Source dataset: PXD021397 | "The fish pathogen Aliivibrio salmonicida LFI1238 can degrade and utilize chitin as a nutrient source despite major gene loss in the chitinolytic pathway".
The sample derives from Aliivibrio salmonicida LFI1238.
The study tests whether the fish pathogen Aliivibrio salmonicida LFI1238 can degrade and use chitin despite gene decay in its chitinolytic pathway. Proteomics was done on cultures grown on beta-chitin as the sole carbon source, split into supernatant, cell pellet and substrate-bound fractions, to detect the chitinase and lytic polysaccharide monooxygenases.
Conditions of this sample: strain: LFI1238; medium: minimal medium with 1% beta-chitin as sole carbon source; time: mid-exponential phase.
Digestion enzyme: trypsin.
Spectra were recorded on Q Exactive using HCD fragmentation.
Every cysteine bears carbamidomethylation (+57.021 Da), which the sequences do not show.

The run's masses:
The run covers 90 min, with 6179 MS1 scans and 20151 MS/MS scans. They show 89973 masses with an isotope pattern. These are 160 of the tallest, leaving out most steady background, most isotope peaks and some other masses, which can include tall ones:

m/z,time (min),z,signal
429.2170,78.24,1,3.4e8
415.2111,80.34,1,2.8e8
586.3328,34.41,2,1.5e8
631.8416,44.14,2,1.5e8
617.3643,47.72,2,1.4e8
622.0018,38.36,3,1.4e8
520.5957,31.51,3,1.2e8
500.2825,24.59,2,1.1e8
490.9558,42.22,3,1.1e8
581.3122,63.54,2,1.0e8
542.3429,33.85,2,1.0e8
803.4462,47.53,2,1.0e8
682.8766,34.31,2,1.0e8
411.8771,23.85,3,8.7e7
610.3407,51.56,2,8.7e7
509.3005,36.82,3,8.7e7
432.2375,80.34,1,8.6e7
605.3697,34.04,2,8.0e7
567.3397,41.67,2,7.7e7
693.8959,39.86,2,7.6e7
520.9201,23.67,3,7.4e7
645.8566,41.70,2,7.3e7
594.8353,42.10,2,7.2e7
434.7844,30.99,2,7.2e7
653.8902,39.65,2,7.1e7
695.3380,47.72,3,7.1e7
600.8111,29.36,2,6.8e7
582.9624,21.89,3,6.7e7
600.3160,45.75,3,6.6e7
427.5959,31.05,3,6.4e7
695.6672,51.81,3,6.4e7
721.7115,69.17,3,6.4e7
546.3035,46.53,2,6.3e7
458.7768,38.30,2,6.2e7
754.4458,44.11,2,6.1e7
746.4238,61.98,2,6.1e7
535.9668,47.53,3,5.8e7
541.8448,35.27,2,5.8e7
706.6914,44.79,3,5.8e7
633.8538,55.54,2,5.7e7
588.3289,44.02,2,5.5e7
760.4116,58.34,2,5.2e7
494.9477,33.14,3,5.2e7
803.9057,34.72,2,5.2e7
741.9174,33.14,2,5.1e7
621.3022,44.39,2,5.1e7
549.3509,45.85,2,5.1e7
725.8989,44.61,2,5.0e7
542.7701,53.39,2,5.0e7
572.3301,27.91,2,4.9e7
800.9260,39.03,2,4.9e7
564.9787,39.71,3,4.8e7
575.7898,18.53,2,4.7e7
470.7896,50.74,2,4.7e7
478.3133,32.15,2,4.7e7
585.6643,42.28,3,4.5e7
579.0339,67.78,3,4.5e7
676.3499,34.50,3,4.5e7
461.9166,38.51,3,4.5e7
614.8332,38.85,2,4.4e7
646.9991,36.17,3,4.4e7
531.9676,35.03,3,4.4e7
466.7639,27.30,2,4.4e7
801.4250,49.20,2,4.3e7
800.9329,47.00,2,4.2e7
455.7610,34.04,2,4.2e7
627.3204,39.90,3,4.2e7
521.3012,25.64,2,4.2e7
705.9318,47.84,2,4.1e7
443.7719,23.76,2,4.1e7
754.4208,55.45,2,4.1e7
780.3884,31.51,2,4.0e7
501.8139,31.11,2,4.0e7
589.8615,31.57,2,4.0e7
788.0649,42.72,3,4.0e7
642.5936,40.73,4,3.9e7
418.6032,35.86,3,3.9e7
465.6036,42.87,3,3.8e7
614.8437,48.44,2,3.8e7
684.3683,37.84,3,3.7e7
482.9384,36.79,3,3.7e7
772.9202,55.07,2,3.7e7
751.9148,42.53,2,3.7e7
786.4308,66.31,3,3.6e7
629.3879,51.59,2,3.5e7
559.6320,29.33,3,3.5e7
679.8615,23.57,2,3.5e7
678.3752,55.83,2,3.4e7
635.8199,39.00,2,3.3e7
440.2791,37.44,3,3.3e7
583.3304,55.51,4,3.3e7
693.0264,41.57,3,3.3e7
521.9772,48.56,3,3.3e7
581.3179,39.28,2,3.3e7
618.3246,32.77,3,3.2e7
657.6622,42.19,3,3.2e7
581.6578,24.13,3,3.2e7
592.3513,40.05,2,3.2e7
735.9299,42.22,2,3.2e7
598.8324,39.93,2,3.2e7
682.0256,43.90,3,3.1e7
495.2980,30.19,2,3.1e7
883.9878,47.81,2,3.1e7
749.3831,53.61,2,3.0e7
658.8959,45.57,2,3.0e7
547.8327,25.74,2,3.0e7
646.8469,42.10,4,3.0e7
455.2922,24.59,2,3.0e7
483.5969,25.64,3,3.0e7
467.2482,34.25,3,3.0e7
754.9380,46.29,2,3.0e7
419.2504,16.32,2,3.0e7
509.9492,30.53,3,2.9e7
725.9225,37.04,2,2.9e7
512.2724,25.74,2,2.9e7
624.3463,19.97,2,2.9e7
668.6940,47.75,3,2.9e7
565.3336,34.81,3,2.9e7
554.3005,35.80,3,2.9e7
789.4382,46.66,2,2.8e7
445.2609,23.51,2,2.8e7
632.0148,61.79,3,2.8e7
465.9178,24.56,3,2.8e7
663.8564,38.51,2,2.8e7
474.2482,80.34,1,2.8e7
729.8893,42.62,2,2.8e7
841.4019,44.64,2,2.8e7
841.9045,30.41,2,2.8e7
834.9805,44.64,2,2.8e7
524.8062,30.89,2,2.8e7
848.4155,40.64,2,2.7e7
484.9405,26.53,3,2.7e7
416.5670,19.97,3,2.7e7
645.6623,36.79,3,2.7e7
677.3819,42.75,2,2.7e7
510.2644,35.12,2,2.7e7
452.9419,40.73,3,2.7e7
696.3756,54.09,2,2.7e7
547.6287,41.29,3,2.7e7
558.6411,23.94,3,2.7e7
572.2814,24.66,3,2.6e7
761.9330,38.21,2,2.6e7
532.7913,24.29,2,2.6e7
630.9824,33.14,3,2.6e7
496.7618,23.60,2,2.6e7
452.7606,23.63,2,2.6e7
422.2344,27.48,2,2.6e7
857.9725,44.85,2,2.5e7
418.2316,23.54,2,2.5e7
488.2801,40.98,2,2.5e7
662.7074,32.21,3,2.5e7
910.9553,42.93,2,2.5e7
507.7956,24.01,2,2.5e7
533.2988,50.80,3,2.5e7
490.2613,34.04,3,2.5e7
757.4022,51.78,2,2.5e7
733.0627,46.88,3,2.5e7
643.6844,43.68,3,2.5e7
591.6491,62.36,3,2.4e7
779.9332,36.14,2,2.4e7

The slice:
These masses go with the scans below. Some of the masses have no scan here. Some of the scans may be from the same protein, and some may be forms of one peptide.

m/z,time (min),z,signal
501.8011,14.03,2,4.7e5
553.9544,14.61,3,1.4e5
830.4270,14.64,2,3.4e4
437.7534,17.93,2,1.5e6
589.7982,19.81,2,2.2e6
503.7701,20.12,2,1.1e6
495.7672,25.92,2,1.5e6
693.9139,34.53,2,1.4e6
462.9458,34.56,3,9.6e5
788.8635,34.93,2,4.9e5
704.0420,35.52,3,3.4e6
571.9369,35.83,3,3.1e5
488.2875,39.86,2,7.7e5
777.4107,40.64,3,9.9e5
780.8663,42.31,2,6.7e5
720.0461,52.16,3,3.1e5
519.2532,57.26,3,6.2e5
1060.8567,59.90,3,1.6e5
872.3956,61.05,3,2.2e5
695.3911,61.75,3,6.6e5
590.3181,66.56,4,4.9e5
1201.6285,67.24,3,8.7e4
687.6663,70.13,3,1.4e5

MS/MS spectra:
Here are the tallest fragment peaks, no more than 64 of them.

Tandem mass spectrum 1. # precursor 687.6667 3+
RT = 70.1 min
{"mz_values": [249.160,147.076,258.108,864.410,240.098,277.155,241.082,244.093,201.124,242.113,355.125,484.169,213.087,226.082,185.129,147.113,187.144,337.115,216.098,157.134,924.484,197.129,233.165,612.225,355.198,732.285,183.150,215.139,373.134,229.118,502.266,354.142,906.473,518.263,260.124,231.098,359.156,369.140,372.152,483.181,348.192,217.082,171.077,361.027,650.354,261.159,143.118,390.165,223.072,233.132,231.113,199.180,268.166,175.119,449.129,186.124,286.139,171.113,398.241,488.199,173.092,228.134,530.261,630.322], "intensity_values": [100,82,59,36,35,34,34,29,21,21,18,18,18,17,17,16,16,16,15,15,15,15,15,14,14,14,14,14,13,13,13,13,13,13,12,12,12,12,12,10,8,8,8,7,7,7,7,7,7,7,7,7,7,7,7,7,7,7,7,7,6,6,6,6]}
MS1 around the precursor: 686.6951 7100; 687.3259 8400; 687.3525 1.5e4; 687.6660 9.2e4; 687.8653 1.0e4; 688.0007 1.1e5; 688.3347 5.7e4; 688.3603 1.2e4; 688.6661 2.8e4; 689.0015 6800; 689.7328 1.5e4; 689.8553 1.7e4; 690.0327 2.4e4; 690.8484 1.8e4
Top candidate: YLSTALFAGLFTEQENEQ
How sure: possible, 60%
Source protein: Cysteine synthase (cysK, B6EJQ9), if the peptide is right
Peak assignments:
y1: 147.08
y3: 390.17
b2: 277.16
b9: 924.48
y2-H2O: 258.11
y3-H2O: 372.15
y3-NH3: 373.13
b5-H2O: 518.26
b9-H2O: 906.47
a2: 249.16
internal STA-H2O: 242.11
internal STA: 260.12
internal TEQ: 359.16
internal TEQE: 488.20

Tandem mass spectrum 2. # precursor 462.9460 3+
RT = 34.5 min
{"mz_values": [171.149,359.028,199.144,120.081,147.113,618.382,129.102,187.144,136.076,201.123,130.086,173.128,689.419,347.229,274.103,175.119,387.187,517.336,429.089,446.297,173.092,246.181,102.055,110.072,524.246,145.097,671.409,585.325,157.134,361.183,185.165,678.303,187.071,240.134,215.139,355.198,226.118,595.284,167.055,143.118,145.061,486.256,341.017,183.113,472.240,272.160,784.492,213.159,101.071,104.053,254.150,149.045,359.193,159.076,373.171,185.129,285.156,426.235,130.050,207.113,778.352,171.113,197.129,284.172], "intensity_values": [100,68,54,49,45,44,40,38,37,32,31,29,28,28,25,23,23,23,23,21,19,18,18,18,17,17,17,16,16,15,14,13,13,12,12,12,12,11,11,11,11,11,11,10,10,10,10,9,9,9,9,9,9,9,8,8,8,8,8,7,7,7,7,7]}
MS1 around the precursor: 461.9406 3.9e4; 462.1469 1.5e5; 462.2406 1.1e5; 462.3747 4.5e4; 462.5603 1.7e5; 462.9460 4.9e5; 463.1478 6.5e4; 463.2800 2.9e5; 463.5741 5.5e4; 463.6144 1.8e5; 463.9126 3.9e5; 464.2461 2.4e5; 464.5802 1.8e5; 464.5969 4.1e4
Top candidate: VVLSGEIATAVTVK
How sure: confident, 99%
Source protein: Large ribosomal subunit protein uL15 (rplO, B6EPU4)
Peak assignments:
y1: 147.11
y2: 246.18
y3: 347.23
y4: 446.30
y5: 517.34
y6: 618.38
y7: 689.42
b2: 199.14
b6: 585.33
y1-H2O: 129.10
y1-NH3: 130.09
y4-NH3²⁺: 215.14
y7-H2O: 671.41
y8-H2O: 784.49
a2: 171.15
internal TAV-H2O: 254.15
internal TAV: 272.16
internal SGE: 274.10
internal LSGE: 387.19
imm(E): 102.06

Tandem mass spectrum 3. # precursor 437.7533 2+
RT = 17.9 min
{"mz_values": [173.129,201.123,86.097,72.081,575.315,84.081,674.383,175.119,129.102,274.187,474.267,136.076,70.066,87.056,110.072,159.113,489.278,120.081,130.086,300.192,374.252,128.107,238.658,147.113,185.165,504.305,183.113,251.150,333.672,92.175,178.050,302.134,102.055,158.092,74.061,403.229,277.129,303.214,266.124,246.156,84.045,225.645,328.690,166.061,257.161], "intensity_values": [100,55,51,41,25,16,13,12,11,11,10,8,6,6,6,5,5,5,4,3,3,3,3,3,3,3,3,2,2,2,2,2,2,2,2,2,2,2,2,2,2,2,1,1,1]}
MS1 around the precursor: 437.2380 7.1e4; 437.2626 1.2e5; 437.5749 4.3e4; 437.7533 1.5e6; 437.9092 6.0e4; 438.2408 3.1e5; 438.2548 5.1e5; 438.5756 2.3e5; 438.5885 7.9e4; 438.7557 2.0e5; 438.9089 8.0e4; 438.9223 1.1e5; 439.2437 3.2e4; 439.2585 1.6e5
Top candidate: SLVTAEVR
How sure: confident, 99%
Source protein: Large ribosomal subunit protein uL15 (rplO, B6EPU4)
Peak assignments:
y1: 175.12
y2: 274.19
y3: 403.23
y4: 474.27
y5: 575.32
y6: 674.38
b2: 201.12
b3: 300.19
y1-NH3: 158.09
y2-NH3: 257.16
y6-H2O²⁺: 328.69
b2-H2O: 183.11
a2: 173.13
internal TAE: 302.13
imm(V): 72.08
imm(T): 74.06
imm(E-H2O): 84.05
imm(L/I): 86.10
imm(E): 102.06

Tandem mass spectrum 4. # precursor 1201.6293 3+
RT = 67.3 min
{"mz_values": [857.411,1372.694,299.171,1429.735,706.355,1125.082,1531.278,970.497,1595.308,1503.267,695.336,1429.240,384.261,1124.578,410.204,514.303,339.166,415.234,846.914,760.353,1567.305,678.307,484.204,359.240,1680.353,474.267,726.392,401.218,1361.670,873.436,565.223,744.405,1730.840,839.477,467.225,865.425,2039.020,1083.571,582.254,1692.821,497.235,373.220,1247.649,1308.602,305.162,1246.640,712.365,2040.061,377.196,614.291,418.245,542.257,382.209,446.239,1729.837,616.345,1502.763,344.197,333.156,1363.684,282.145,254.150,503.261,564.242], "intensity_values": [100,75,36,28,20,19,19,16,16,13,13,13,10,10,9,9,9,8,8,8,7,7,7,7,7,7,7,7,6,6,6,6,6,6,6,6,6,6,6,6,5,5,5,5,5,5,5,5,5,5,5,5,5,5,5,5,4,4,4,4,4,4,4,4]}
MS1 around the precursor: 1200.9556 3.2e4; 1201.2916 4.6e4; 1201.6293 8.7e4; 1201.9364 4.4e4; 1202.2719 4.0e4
Top candidate: IQGIGAGFIPGNLDLTLIDRVEAVTSEDSIEMAR selected as M+2
How sure: probable, 90%
Source protein: Cysteine synthase (cysK, B6EJQ9)
Peak assignments:
y3: 377.20
y6: 706.36
y12: 1308.60
y15: 1692.82
y15²⁺: 846.91
y20²⁺: 1124.58
y25²⁺: 1372.69
y26²⁺: 1429.24
y27²⁺: 1502.76
y28²⁺: 1531.28
y30²⁺: 1595.31
y32²⁺: 1680.35
b3: 299.17
b8: 744.41
y14-NH3²⁺: 760.35
y25-H2O²⁺: 1363.68
b3-NH3: 282.15
b8-H2O: 726.39
b9-H2O: 839.48
internal GAGF: 333.16
internal IPGN: 382.21
internal GFIP: 415.23
internal PGNLD: 497.24
y20²⁺ 13C: 1125.08
y26²⁺ 13C: 1429.74
y27²⁺ 13C: 1503.27

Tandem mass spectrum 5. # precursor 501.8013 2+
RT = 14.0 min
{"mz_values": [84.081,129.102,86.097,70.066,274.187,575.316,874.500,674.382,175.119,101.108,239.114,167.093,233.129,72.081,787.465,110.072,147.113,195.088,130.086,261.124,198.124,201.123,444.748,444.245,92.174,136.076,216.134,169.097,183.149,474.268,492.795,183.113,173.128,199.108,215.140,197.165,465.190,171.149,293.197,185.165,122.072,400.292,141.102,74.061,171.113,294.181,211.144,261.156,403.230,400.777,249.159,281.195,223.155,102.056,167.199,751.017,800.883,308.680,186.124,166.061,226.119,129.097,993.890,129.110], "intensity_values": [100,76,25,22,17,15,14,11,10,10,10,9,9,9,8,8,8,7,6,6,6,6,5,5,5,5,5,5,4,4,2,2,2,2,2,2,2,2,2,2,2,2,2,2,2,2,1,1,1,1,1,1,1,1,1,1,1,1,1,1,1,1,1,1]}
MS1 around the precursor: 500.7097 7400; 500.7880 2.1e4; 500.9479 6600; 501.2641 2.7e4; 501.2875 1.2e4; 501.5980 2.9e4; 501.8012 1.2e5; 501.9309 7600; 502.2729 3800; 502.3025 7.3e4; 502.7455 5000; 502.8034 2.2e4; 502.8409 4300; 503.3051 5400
Compared with scan 3, this peptide measures about 128.10 Da heavier. Recurring here: scan 3's y1, y2, y3, y4, y5 and y6.
Top candidate: KSLVTAEVR
How sure: confident, 99%
Source protein: Large ribosomal subunit protein uL15 (rplO, B6EPU4)
Peak assignments:
y1: 175.12
y2: 274.19
y3: 403.23
y4: 474.27
y5: 575.32
y6: 674.38
y7: 787.47
y8: 874.50
b2: 216.13
b2-H2O: 198.12
b2-NH3: 199.11
a1: 101.11
p-H2O²⁺: 492.80
imm(V): 72.08
imm(T): 74.06
imm(K-NH3): 84.08
imm(L/I): 86.10
imm(E): 102.06

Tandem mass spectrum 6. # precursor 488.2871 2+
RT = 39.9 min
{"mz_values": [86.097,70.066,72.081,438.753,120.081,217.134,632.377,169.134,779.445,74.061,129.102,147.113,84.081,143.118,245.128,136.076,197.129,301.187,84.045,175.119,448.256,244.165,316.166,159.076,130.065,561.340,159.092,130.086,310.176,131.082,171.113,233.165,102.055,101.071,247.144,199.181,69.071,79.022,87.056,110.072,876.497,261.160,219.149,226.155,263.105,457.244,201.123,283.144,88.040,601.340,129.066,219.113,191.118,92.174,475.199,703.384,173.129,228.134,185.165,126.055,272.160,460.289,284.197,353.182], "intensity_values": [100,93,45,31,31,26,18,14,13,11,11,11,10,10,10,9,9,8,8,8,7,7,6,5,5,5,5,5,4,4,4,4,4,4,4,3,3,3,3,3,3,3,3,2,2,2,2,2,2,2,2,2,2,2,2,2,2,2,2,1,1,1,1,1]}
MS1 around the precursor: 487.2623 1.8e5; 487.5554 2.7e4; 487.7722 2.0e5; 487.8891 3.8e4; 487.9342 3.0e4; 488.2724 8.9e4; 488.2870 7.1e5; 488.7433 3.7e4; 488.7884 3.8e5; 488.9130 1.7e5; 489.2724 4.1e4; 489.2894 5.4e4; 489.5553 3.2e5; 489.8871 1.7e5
Top candidate: VPFAIFGPK
How sure: confident, 99%
Source protein: Membrane associated sulfatase (VSAL_I0181, B6EPD8)
Peak assignments:
y1: 147.11
y2: 244.17
y3: 301.19
y4: 448.26
y5: 561.34
y6: 632.38
y7: 779.45
y8: 876.50
y8²⁺: 438.75
b2: 197.13
y1-H2O: 129.10
y1-NH3: 130.09
y2-H2O: 226.16
a2: 169.13
internal FA-CO: 191.12
internal PF-CO: 217.13
internal FA: 219.11
internal IF-CO: 233.17
internal PF: 245.13
internal IF: 261.16
internal PFA: 316.17
imm(P): 70.07
imm(V): 72.08
imm(K-NH3): 84.08
imm(L/I): 86.10
imm(F): 120.08

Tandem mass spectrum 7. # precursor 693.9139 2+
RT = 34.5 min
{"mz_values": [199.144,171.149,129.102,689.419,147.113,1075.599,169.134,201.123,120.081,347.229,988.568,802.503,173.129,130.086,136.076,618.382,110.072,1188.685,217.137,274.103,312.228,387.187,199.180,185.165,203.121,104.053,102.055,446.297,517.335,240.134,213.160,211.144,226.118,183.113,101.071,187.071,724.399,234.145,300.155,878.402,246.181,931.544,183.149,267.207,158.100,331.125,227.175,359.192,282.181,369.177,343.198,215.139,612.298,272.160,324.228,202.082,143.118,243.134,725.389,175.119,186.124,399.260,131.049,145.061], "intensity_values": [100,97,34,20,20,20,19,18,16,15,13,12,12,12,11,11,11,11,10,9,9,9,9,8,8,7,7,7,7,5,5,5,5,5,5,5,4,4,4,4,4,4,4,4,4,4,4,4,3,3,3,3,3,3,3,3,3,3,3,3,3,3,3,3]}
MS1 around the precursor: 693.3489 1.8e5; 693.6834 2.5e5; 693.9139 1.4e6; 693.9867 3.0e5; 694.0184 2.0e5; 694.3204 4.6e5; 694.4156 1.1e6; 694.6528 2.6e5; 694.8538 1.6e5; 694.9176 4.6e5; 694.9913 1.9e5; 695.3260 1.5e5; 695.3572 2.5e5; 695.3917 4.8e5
Same neutral mass as scan 2, at another charge and at about the same time. Recurring here: scan 2's b2, y1, y2, y3, y4, y5, y6 and y7.
Top candidate: VVLSGEIATAVTVK
How sure: confident, 99%
Source protein: Large ribosomal subunit protein uL15 (rplO, B6EPU4)
Peak assignments:
y1: 147.11
y2: 246.18
y3: 347.23
y4: 446.30
y5: 517.34
y6: 618.38
y7: 689.42
y8: 802.50
y9: 931.54
y10: 988.57
y11: 1075.60
y12: 1188.69
b2: 199.14
b3: 312.23
b4: 399.26
y1-H2O: 129.10
y1-NH3: 130.09
a2: 171.15
internal SG: 145.06
internal LS-CO: 173.13
internal LS-H2O: 183.11
internal VL-CO: 185.17
internal GE: 187.07
internal LS: 201.12
internal VL: 213.16
internal EI-CO: 215.14
internal EI: 243.13
internal TAV: 272.16
internal SGE: 274.10
internal GEI: 300.16
internal ATAV: 343.20
internal LSGE: 387.19
imm(E): 102.06

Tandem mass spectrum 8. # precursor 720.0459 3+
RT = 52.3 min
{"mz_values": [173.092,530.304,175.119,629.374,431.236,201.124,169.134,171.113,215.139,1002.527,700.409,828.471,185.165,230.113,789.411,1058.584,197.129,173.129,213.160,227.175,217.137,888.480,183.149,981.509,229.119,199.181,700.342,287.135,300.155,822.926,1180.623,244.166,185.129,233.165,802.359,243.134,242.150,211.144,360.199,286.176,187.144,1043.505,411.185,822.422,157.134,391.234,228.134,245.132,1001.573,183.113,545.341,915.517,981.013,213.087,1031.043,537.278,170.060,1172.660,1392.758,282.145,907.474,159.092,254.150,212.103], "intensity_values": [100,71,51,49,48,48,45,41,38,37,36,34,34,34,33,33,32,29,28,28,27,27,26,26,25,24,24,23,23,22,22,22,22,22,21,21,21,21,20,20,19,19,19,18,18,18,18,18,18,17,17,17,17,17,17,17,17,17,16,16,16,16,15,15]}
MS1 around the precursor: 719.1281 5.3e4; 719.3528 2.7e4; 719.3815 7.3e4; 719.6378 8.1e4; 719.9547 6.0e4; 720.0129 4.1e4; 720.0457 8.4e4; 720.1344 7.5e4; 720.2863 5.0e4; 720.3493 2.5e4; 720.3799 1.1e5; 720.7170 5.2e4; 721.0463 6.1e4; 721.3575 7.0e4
Top candidate: LMEEEGILAGISSGAAVVAANR
How sure: confident, 99%
Source protein: Cysteine synthase (cysK, B6EJQ9)
Peak assignments:
y1: 175.12
y3: 360.20
y4: 431.24
y5: 530.30
y6: 629.37
y7: 700.41
y9: 828.47
y11: 1002.53
b2: 245.13
b7: 802.36
b10: 1043.51
a2: 217.14
internal LAG: 242.15
internal EGI-H2O: 282.15
internal SGAA: 287.14
internal EGI: 300.16

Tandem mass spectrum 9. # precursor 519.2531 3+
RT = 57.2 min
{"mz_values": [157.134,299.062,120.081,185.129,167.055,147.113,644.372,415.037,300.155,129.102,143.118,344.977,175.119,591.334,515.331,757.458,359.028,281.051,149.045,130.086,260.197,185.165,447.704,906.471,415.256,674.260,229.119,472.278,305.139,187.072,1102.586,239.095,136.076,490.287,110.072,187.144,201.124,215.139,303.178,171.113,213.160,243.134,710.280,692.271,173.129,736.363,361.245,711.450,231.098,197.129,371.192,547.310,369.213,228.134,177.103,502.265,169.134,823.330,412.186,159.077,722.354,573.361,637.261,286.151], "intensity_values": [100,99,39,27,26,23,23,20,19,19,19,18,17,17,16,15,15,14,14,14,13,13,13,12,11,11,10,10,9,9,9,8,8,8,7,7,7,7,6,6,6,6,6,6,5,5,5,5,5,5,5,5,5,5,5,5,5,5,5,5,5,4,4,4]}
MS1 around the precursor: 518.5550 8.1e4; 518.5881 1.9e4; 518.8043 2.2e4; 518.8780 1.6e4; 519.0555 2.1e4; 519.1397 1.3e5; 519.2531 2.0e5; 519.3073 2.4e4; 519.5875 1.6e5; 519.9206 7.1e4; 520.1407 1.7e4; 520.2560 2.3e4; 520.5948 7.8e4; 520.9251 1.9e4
Top candidate: not identified

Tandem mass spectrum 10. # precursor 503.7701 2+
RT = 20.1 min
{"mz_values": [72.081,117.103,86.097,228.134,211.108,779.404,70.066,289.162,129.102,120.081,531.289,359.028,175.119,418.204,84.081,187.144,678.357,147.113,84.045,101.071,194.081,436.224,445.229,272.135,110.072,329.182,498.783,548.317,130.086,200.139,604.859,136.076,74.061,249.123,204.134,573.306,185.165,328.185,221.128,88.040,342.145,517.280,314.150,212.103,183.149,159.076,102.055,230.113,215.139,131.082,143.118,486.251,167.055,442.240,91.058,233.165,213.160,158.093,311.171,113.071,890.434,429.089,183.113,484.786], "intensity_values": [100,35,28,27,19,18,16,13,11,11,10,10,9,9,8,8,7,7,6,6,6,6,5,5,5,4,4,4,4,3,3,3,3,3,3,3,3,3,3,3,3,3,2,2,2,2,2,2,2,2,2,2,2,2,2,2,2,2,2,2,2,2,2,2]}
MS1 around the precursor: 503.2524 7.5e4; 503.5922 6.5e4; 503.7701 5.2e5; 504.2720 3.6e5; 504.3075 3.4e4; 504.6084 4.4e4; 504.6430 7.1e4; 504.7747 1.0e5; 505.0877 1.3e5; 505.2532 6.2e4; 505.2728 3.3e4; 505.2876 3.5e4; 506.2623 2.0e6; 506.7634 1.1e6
Top candidate: VQTFLENR
How sure: confident, 99%
Source protein: Iron-binding protein IscA (iscA, B6EGX7)
Peak assignments:
y1: 175.12
y2: 289.16
y3: 418.20
y4: 531.29
y5: 678.36
y6: 779.40
b2: 228.13
b3: 329.18
y1-NH3: 158.09
y2-NH3: 272.14
y7-NH3: 890.43
y7-H2O²⁺: 445.23
b2-NH3: 211.11
b3-H2O: 311.17
a2: 200.14
internal QT-H2O: 212.10
internal TF-CO: 221.13
internal QT: 230.11
internal TF: 249.12
imm(V): 72.08
imm(T): 74.06
imm(E-H2O): 84.05
imm(L/I): 86.10
imm(Q): 101.07
imm(E): 102.06
imm(F): 120.08

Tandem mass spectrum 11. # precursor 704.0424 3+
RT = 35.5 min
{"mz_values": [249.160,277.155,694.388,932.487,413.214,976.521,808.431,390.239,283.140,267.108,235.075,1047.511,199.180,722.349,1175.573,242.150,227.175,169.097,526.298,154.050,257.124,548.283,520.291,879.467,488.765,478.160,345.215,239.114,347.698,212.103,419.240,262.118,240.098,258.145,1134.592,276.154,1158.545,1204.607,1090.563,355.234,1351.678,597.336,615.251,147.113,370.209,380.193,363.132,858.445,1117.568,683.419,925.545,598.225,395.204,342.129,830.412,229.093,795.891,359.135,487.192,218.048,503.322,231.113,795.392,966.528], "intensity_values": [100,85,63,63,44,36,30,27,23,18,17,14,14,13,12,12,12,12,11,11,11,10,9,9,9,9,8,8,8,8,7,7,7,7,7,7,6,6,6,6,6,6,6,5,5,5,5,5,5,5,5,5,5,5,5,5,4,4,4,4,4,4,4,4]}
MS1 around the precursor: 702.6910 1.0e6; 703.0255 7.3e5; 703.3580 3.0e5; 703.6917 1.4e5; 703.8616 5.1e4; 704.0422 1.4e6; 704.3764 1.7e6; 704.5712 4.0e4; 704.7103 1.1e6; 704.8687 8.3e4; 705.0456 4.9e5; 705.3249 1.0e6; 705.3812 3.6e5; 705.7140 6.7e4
Top candidate: YLLLQQFNNPANPAIHEK
How sure: confident, 99%
Source protein: Cysteine synthase (cysK, B6EJQ9)
Peak assignments:
y1: 147.11
y2: 276.15
y3: 413.21
y4: 526.30
y5: 597.34
y6: 694.39
y6²⁺: 347.70
y7: 808.43
y8: 879.47
y9: 976.52
y9²⁺: 488.77
y10: 1090.56
y11: 1204.61
y12: 1351.68
b2: 277.16
b3: 390.24
b4: 503.32
b9: 1134.59
y2-H2O: 258.15
y3-H2O: 395.20
y14-H2O²⁺: 795.39
y14-NH3²⁺: 795.89
b9-NH3: 1117.57
a2: 249.16
internal PA: 169.10
internal LL-CO: 199.18
internal NP: 212.10
internal LL: 227.18
internal NN: 229.09
internal HE-CO: 239.11
internal LQ: 242.15
internal QQ: 257.12
internal FN: 262.12
internal HE: 267.11
internal NPA: 283.14
internal LLQ: 355.23
internal LQQ: 370.21
internal IHE: 380.19
internal PAIH: 419.24
internal PAIHE: 548.28

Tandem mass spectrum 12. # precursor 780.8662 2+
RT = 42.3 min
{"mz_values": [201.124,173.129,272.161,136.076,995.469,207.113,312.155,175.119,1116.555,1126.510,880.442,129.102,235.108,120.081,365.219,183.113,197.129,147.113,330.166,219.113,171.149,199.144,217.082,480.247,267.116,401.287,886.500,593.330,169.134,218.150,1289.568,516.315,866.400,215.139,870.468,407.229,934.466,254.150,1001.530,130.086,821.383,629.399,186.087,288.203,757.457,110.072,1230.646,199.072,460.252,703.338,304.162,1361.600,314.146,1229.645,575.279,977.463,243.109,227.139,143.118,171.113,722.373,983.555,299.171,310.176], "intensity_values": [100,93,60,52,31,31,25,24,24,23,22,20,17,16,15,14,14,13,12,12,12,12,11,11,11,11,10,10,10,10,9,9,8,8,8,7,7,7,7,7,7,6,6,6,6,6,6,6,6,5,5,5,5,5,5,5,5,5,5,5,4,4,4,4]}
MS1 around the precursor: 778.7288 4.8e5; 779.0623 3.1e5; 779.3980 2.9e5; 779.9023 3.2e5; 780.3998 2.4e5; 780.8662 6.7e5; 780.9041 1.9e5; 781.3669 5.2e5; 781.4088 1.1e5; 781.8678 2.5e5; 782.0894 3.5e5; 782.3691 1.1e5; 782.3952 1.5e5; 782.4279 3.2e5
Top candidate: SLAYMDGTELDFAK
How sure: confident, 99%
Source protein: Iron-binding protein IscA (iscA, B6EGX7)
Peak assignments:
y1: 147.11
y2: 218.15
y3: 365.22
y4: 480.25
y5: 593.33
y6: 722.37
y8: 880.44
y9: 995.47
y10: 1126.51
y11: 1289.57
b2: 201.12
b3: 272.16
y1-H2O: 129.10
y1-NH3: 130.09
y9-H2O: 977.46
b2-H2O: 183.11
b3-H2O: 254.15
a2: 173.13
internal AY-CO: 207.11
internal FA: 219.11
internal AY: 235.11
imm(F): 120.08
imm(Y): 136.08

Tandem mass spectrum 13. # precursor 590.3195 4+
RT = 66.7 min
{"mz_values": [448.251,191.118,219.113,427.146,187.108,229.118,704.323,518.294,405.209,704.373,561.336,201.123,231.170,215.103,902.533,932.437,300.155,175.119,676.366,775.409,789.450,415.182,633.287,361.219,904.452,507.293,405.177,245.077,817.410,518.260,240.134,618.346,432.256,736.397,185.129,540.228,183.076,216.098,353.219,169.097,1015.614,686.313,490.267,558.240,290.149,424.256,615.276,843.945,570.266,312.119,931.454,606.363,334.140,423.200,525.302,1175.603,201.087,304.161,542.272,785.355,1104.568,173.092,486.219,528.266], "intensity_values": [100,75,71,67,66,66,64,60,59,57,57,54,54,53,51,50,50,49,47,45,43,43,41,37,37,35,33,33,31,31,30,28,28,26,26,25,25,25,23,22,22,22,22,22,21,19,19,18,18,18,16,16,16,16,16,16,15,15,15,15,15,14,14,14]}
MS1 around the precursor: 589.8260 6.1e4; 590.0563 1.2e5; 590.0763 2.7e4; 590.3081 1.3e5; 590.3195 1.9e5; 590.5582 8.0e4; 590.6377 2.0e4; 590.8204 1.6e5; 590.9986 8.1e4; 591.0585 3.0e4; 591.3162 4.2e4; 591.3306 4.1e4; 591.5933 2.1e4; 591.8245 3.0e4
Top candidate: EGIELVEPTSGNTGIALAFVAAAK
How sure: possible, 60%
Source protein: Cysteine synthase (cysK, B6EJQ9), if the peptide is right
Peak assignments:
y6: 606.36
b3: 300.16
b5: 542.27
y2-NH3: 201.12

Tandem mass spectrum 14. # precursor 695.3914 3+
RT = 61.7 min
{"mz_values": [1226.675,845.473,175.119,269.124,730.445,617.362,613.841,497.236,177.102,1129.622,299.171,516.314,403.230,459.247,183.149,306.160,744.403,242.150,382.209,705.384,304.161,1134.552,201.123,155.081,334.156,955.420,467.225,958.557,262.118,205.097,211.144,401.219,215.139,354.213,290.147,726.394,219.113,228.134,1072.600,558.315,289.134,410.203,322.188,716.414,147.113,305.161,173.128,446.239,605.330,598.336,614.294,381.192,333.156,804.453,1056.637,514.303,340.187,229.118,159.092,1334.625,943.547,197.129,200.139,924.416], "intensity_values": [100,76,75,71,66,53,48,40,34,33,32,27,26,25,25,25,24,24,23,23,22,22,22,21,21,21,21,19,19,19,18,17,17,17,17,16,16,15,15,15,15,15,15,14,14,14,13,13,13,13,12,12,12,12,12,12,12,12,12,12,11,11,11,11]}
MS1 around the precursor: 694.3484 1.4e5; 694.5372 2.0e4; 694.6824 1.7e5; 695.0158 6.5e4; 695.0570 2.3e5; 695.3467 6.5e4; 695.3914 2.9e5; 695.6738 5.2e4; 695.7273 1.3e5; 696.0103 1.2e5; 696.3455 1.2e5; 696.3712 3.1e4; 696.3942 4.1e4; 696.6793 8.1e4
Top candidate: IQGIGAGFIPGNLDLTLIDR selected as M+1
How sure: confident, 99%
Source protein: Cysteine synthase (cysK, B6EJQ9)
Peak assignments:
y1: 175.12
y2: 290.15
y3: 403.23
y4: 516.31
y5: 617.36
y6: 730.45
y7: 845.47
y8: 958.56
y9: 1072.60
y10: 1129.62
y11: 1226.68
y11²⁺: 613.84
b2: 242.15
b3: 299.17
b8: 744.40
y11-NH3²⁺: 605.33
b8-H2O: 726.39
a8: 716.41
internal PG: 155.08
internal GF-CO: 177.10
internal IP-CO: 183.15
internal LT-H2O: 197.13
internal NL-CO: 200.14
internal LD-CO: 201.12
internal GF: 205.10
internal IP: 211.14
internal LT: 215.14
internal NL: 228.13
internal LD: 229.12
internal PGN: 269.12
internal GAGF: 333.16
internal IPGN: 382.21
internal PGNLD: 497.24

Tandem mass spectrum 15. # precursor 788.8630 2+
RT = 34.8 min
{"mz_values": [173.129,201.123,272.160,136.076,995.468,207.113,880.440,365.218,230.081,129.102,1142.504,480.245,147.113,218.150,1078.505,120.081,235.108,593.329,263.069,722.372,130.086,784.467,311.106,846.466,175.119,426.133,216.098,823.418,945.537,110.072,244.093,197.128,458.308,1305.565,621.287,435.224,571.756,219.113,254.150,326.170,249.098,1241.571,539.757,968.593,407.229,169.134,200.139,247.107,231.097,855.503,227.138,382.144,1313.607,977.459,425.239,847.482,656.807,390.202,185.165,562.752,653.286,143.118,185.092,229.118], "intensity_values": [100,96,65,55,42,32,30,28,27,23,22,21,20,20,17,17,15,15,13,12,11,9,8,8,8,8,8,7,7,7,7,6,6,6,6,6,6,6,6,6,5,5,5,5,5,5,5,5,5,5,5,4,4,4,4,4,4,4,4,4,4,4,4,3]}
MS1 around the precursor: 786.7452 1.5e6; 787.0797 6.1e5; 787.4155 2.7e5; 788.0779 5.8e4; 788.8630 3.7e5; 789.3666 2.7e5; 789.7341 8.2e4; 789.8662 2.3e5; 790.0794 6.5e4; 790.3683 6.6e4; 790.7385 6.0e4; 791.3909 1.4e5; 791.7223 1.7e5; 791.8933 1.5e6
Relative to scan 12, this peptide measures about 15.99 Da heavier. Shared peaks include that scan's y1, y2, y3, y4, y5, y6, y8 and y9. Moved by the same mass: scan 12's y10 to 1142.50, y11 to 1305.57.
Top candidate: SLAYM[+15.9949]DGTELDFAK
How sure: confident, 99%
Source protein: Iron-binding protein IscA (iscA, B6EGX7)
Peak assignments:
y1: 147.11
y2: 218.15
y3: 365.22
y4: 480.25
y5: 593.33
y6: 722.37
y7: 823.42
y8: 880.44
y9: 995.47
y10: 1142.50
y10²⁺: 571.76
y11: 1305.57
y11²⁺: 653.29
b2: 201.12
b3: 272.16
b4: 435.22
y1-H2O: 129.10
y1-NH3: 130.09
y2-H2O: 200.14
y9-H2O: 977.46
y10-CH4SO: 1078.51
y10-CH4SO²⁺: 539.76
y10-H2O²⁺: 562.75
y11-CH4SO: 1241.57
y11-CH4SO²⁺: 621.29
b3-H2O: 254.15
a2: 173.13
a4: 407.23
internal AY-CO: 207.11
internal FA: 219.11
internal LD: 229.12
internal TE: 231.10
internal AY: 235.11
internal M[+15.9949]D: 263.07
internal YM[+15.9949]: 311.11
internal AYM[+15.9949]: 382.14
internal YM[+15.9949]D: 426.13
imm(F): 120.08
imm(Y): 136.08

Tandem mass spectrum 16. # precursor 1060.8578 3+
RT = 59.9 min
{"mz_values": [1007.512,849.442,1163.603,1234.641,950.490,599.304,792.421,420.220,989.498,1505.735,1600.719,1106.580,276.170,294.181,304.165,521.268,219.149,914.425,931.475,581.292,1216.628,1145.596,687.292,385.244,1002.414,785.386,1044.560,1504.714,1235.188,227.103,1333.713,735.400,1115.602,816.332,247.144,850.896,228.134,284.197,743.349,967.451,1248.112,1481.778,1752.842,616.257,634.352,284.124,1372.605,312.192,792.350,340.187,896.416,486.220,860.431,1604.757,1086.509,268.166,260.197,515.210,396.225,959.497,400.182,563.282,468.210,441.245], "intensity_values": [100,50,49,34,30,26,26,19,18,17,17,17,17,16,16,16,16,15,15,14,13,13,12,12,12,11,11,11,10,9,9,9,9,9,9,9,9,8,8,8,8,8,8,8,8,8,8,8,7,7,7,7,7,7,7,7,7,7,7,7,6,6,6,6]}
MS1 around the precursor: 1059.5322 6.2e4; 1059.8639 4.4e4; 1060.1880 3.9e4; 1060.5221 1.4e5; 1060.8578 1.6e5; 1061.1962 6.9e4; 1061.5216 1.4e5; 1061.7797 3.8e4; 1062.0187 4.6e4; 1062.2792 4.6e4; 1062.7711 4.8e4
Top candidate: TTGPEIWEATDGNIDVFVAGVGTGGTLTGTSR selected as M+1
How sure: confident, 99%
Source protein: Cysteine synthase (cysK, B6EJQ9)
Peak assignments:
y4: 420.22
y5: 521.27
y6: 634.35
y7: 735.40
y8: 792.42
y9: 849.44
y10: 950.49
y11: 1007.51
y12: 1106.58
y13: 1163.60
y14: 1234.64
y15: 1333.71
b5: 486.22
b6: 599.30
b7: 785.39
b8: 914.43
b10: 1086.51
b13: 1372.61
b15: 1600.72
y11-H2O: 989.50
y13-H2O: 1145.60
y14-H2O: 1216.63
b5-H2O: 468.21
b6-H2O: 581.29
b8-H2O: 896.42
b9-H2O: 967.45
internal VF-CO: 219.15
internal PE: 227.10
internal NI: 228.13
internal VF: 247.14
internal GPE: 284.12
internal PEI: 340.19
internal DGNI: 400.18

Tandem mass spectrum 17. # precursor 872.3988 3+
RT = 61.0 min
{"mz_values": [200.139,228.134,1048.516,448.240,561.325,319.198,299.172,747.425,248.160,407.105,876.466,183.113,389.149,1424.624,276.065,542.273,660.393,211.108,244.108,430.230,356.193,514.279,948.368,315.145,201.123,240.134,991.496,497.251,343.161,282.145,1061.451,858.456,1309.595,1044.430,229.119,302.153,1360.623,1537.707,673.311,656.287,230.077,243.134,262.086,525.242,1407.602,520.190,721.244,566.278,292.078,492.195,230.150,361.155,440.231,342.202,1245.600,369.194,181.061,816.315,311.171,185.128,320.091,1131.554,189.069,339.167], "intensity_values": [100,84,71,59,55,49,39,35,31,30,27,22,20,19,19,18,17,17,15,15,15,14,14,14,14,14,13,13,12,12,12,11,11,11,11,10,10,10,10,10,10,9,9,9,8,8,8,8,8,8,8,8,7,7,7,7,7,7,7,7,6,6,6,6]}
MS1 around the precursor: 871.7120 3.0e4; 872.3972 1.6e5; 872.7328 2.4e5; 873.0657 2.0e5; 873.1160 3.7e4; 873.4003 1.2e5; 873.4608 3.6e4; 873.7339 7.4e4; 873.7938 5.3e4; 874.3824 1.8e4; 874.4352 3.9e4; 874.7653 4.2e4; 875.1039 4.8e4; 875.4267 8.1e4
Top candidate: unknown

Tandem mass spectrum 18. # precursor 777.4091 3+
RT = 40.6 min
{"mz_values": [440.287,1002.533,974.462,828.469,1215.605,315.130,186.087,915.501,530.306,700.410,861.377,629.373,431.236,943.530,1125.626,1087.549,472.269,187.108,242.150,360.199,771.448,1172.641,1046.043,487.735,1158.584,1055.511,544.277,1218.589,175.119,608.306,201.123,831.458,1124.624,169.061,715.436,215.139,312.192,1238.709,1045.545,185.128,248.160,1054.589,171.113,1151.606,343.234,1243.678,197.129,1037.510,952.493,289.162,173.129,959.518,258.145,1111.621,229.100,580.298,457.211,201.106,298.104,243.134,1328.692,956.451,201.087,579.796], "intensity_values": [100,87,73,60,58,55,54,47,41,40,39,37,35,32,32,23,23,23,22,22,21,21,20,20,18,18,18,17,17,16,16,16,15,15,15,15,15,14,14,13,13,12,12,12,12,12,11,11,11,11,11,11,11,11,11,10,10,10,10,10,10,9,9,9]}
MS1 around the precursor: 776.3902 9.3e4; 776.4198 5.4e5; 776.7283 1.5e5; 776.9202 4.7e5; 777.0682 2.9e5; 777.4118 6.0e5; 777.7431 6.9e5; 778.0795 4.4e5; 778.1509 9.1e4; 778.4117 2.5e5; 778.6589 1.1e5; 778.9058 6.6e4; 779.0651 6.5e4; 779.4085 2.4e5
Relative to scan 8, the neutral mass is about 172.09 Da heavier. Shared peaks include that scan's y1, y3, y4, y5, y6, y7, y9 and y11. Moved by the same mass: scan 8's b7 to 974.46 (b8 here), b10 to 1215.61 (b11 here).
Top candidate: RLM[+15.9949]EEEGILAGISSGAAVVAANR
How sure: confident, 99%
Source protein: Cysteine synthase (cysK, B6EJQ9)
Peak assignments:
y1: 175.12
y2: 289.16
y3: 360.20
y4: 431.24
y5: 530.31
y6: 629.37
y7: 700.41
y8: 771.45
y9: 828.47
y10: 915.50
y11: 1002.53
y13: 1172.64
y14: 1243.68
b7: 861.38
b8: 974.46
b8²⁺: 487.74
b9: 1087.55
b9²⁺: 544.28
b10: 1158.58
b10²⁺: 579.80
b11: 1215.61
b11²⁺: 608.31
b12: 1328.69
b8-H2O: 956.45
b11-CH4SO: 1151.61
internal GI: 171.11
internal IS-CO: 173.13
internal LA: 185.13
internal IS: 201.12
internal LAG: 242.15
internal GIS: 258.15
b10²⁺ 13C: 580.30
Apparently also in the isolation window: NAEIAEELELPPVK [z=2] - b2 186.09, b3 315.13, y3 343.23, y4 440.29, y10 1124.62

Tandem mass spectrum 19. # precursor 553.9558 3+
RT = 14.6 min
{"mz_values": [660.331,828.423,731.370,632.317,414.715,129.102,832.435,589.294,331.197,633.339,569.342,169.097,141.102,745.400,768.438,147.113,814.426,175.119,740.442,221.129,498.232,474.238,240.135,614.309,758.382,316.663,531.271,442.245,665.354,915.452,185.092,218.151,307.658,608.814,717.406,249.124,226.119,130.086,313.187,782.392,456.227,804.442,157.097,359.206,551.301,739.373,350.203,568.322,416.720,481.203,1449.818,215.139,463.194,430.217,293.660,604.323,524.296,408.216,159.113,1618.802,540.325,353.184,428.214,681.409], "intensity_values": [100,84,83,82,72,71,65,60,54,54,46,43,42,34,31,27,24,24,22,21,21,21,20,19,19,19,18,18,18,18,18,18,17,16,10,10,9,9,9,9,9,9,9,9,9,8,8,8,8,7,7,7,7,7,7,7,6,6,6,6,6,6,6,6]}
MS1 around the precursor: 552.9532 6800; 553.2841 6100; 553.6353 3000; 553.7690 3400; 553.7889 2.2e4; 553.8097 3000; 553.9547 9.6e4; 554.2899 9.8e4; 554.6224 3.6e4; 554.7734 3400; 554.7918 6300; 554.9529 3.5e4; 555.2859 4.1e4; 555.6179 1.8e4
Top candidate: M[+15.9949]RLNTLSPAAGSNPSK
How sure: confident, 99%
Source protein: Large ribosomal subunit protein uL15 (rplO, B6EPU4)
Peak assignments:
y1: 147.11
y3: 331.20
y6: 589.29
y7: 660.33
y8: 731.37
y9: 828.42
y9²⁺: 414.72
y10: 915.45
b4: 531.27
b5: 632.32
b5²⁺: 316.66
b6: 745.40
b7: 832.44
b7²⁺: 416.72
y1-H2O: 129.10
y1-NH3: 130.09
y3-H2O: 313.19
y3-H2O²⁺: 157.10
y4-NH3: 428.21
b5-CH4SO: 568.32
b5-H2O: 614.31
b5-H2O²⁺: 307.66
b7-CH4SO: 768.44
b7-H2O: 814.43
a5: 604.32
a6: 717.41
a7: 804.44
internal PA-CO: 141.10
internal PA: 169.10
internal SP: 185.09
internal TL: 215.14
internal PAA: 240.14
internal PAAGSN: 498.23

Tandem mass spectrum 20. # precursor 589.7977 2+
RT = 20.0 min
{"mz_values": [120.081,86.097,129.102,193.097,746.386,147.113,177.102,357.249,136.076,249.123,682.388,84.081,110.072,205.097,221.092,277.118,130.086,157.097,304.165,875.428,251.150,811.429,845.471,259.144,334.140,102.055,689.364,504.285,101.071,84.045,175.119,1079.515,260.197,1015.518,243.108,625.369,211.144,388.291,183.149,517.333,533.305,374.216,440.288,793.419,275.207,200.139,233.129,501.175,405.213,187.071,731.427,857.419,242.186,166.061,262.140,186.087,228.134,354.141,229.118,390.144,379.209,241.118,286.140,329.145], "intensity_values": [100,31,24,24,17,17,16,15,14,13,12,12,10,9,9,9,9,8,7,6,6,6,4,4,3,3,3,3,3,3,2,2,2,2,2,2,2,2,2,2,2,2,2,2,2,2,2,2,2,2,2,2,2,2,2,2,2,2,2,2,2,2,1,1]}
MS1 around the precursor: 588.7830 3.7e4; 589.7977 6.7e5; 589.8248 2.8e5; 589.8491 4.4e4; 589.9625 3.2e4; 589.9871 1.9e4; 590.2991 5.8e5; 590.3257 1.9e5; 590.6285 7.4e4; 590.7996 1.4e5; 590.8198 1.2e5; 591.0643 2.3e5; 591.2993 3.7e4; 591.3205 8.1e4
Top candidate: VGFEGGQM[+15.9949]PLK
How sure: confident, 99%
Source protein: Large ribosomal subunit protein uL15 (rplO, B6EPU4)
Peak assignments:
y1: 147.11
y2: 260.20
y3: 357.25
y4: 504.29
y6: 689.36
y7: 746.39
y8: 875.43
y10: 1079.52
b2: 157.10
b3: 304.17
y1-NH3: 130.09
y2-H2O: 242.19
y4-CH4SO: 440.29
y6-CH4SO: 625.37
y7-CH4SO: 682.39
y8-CH4SO: 811.43
y8-H2O: 857.42
y10-CH4SO: 1015.52
a2: 129.10
internal GF-CO: 177.10
internal PL-CO: 183.15
internal GQ: 186.09
internal EG: 187.07
internal GF: 205.10
internal PL: 211.14
internal GGQ: 243.11
internal FE-CO: 249.12
internal FE: 277.12
internal GFE: 334.14
internal GGQM[+15.9949]: 390.14
imm(E-H2O): 84.05
imm(K-NH3): 84.08
imm(L/I): 86.10
imm(Q): 101.07
imm(E): 102.06
imm(F): 120.08
Apparently also in the isolation window: GYLNDVELKK [z=2] - b2 221.09, y2 275.21, y3 388.29, y4 517.33, y6 731.43, y7 845.47

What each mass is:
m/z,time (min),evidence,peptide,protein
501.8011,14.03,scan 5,KSLVTAEVR,rplO
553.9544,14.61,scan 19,M[+15.9949]RLNTLSPAAGSNPSK,rplO
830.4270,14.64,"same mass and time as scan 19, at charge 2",M[+15.9949]RLNTLSPAAGSNPSK,rplO
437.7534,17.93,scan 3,SLVTAEVR,rplO
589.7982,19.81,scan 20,VGFEGGQM[+15.9949]PLK,rplO
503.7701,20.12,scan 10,VQTFLENR,iscA
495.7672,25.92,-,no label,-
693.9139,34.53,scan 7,VVLSGEIATAVTVK,rplO
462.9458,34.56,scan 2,VVLSGEIATAVTVK,rplO
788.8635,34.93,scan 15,SLAYM[+15.9949]DGTELDFAK,iscA
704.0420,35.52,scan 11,YLLLQQFNNPANPAIHEK,cysK
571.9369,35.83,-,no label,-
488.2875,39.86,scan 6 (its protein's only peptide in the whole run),VPFAIFGPK,Membrane associated sulfatase (B6EPD8) (rests on one peptide)
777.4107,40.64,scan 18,RLM[+15.9949]EEEGILAGISSGAAVVAANR,cysK
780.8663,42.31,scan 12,SLAYMDGTELDFAK,iscA
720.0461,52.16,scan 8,LMEEEGILAGISSGAAVVAANR,cysK
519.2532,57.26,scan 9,no label,-
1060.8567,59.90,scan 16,TTGPEIWEATDGNIDVFVAGVGTGGTLTGTSR selected as M+1,cysK
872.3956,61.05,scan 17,no label,-
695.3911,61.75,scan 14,IQGIGAGFIPGNLDLTLIDR selected as M+1,cysK
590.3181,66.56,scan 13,EGIELVEPTSGNTGIALAFVAAAK (uncertain),"cysK, if the peptide is right"
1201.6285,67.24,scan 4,IQGIGAGFIPGNLDLTLIDRVEAVTSEDSIEMAR selected as M+2,cysK
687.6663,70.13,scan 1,YLSTALFAGLFTEQENEQ (uncertain),"cysK, if the peptide is right"

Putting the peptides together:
- Scans 2, 3, 5, 7, 19 and 20: 5 peptides of Large ribosomal subunit protein uL15 (rplO, B6EPU4). These scans cover residues 1-16, 48-58, 70-78 and 110-123 of its 144 residues.
- Scans 4, 8, 11, 14, 16 and 18: 6 peptides of Cysteine synthase (cysK, B6EJQ9). These scans cover residues 138-187 and 226-282 of its 322 residues. Scans 1 and 13 may belong here too.
- Scans 10, 12 and 15: 2 peptides of Iron-binding protein IscA (iscA, B6EGX7). These scans cover residues 13-20 and 68-81 of its 107 residues.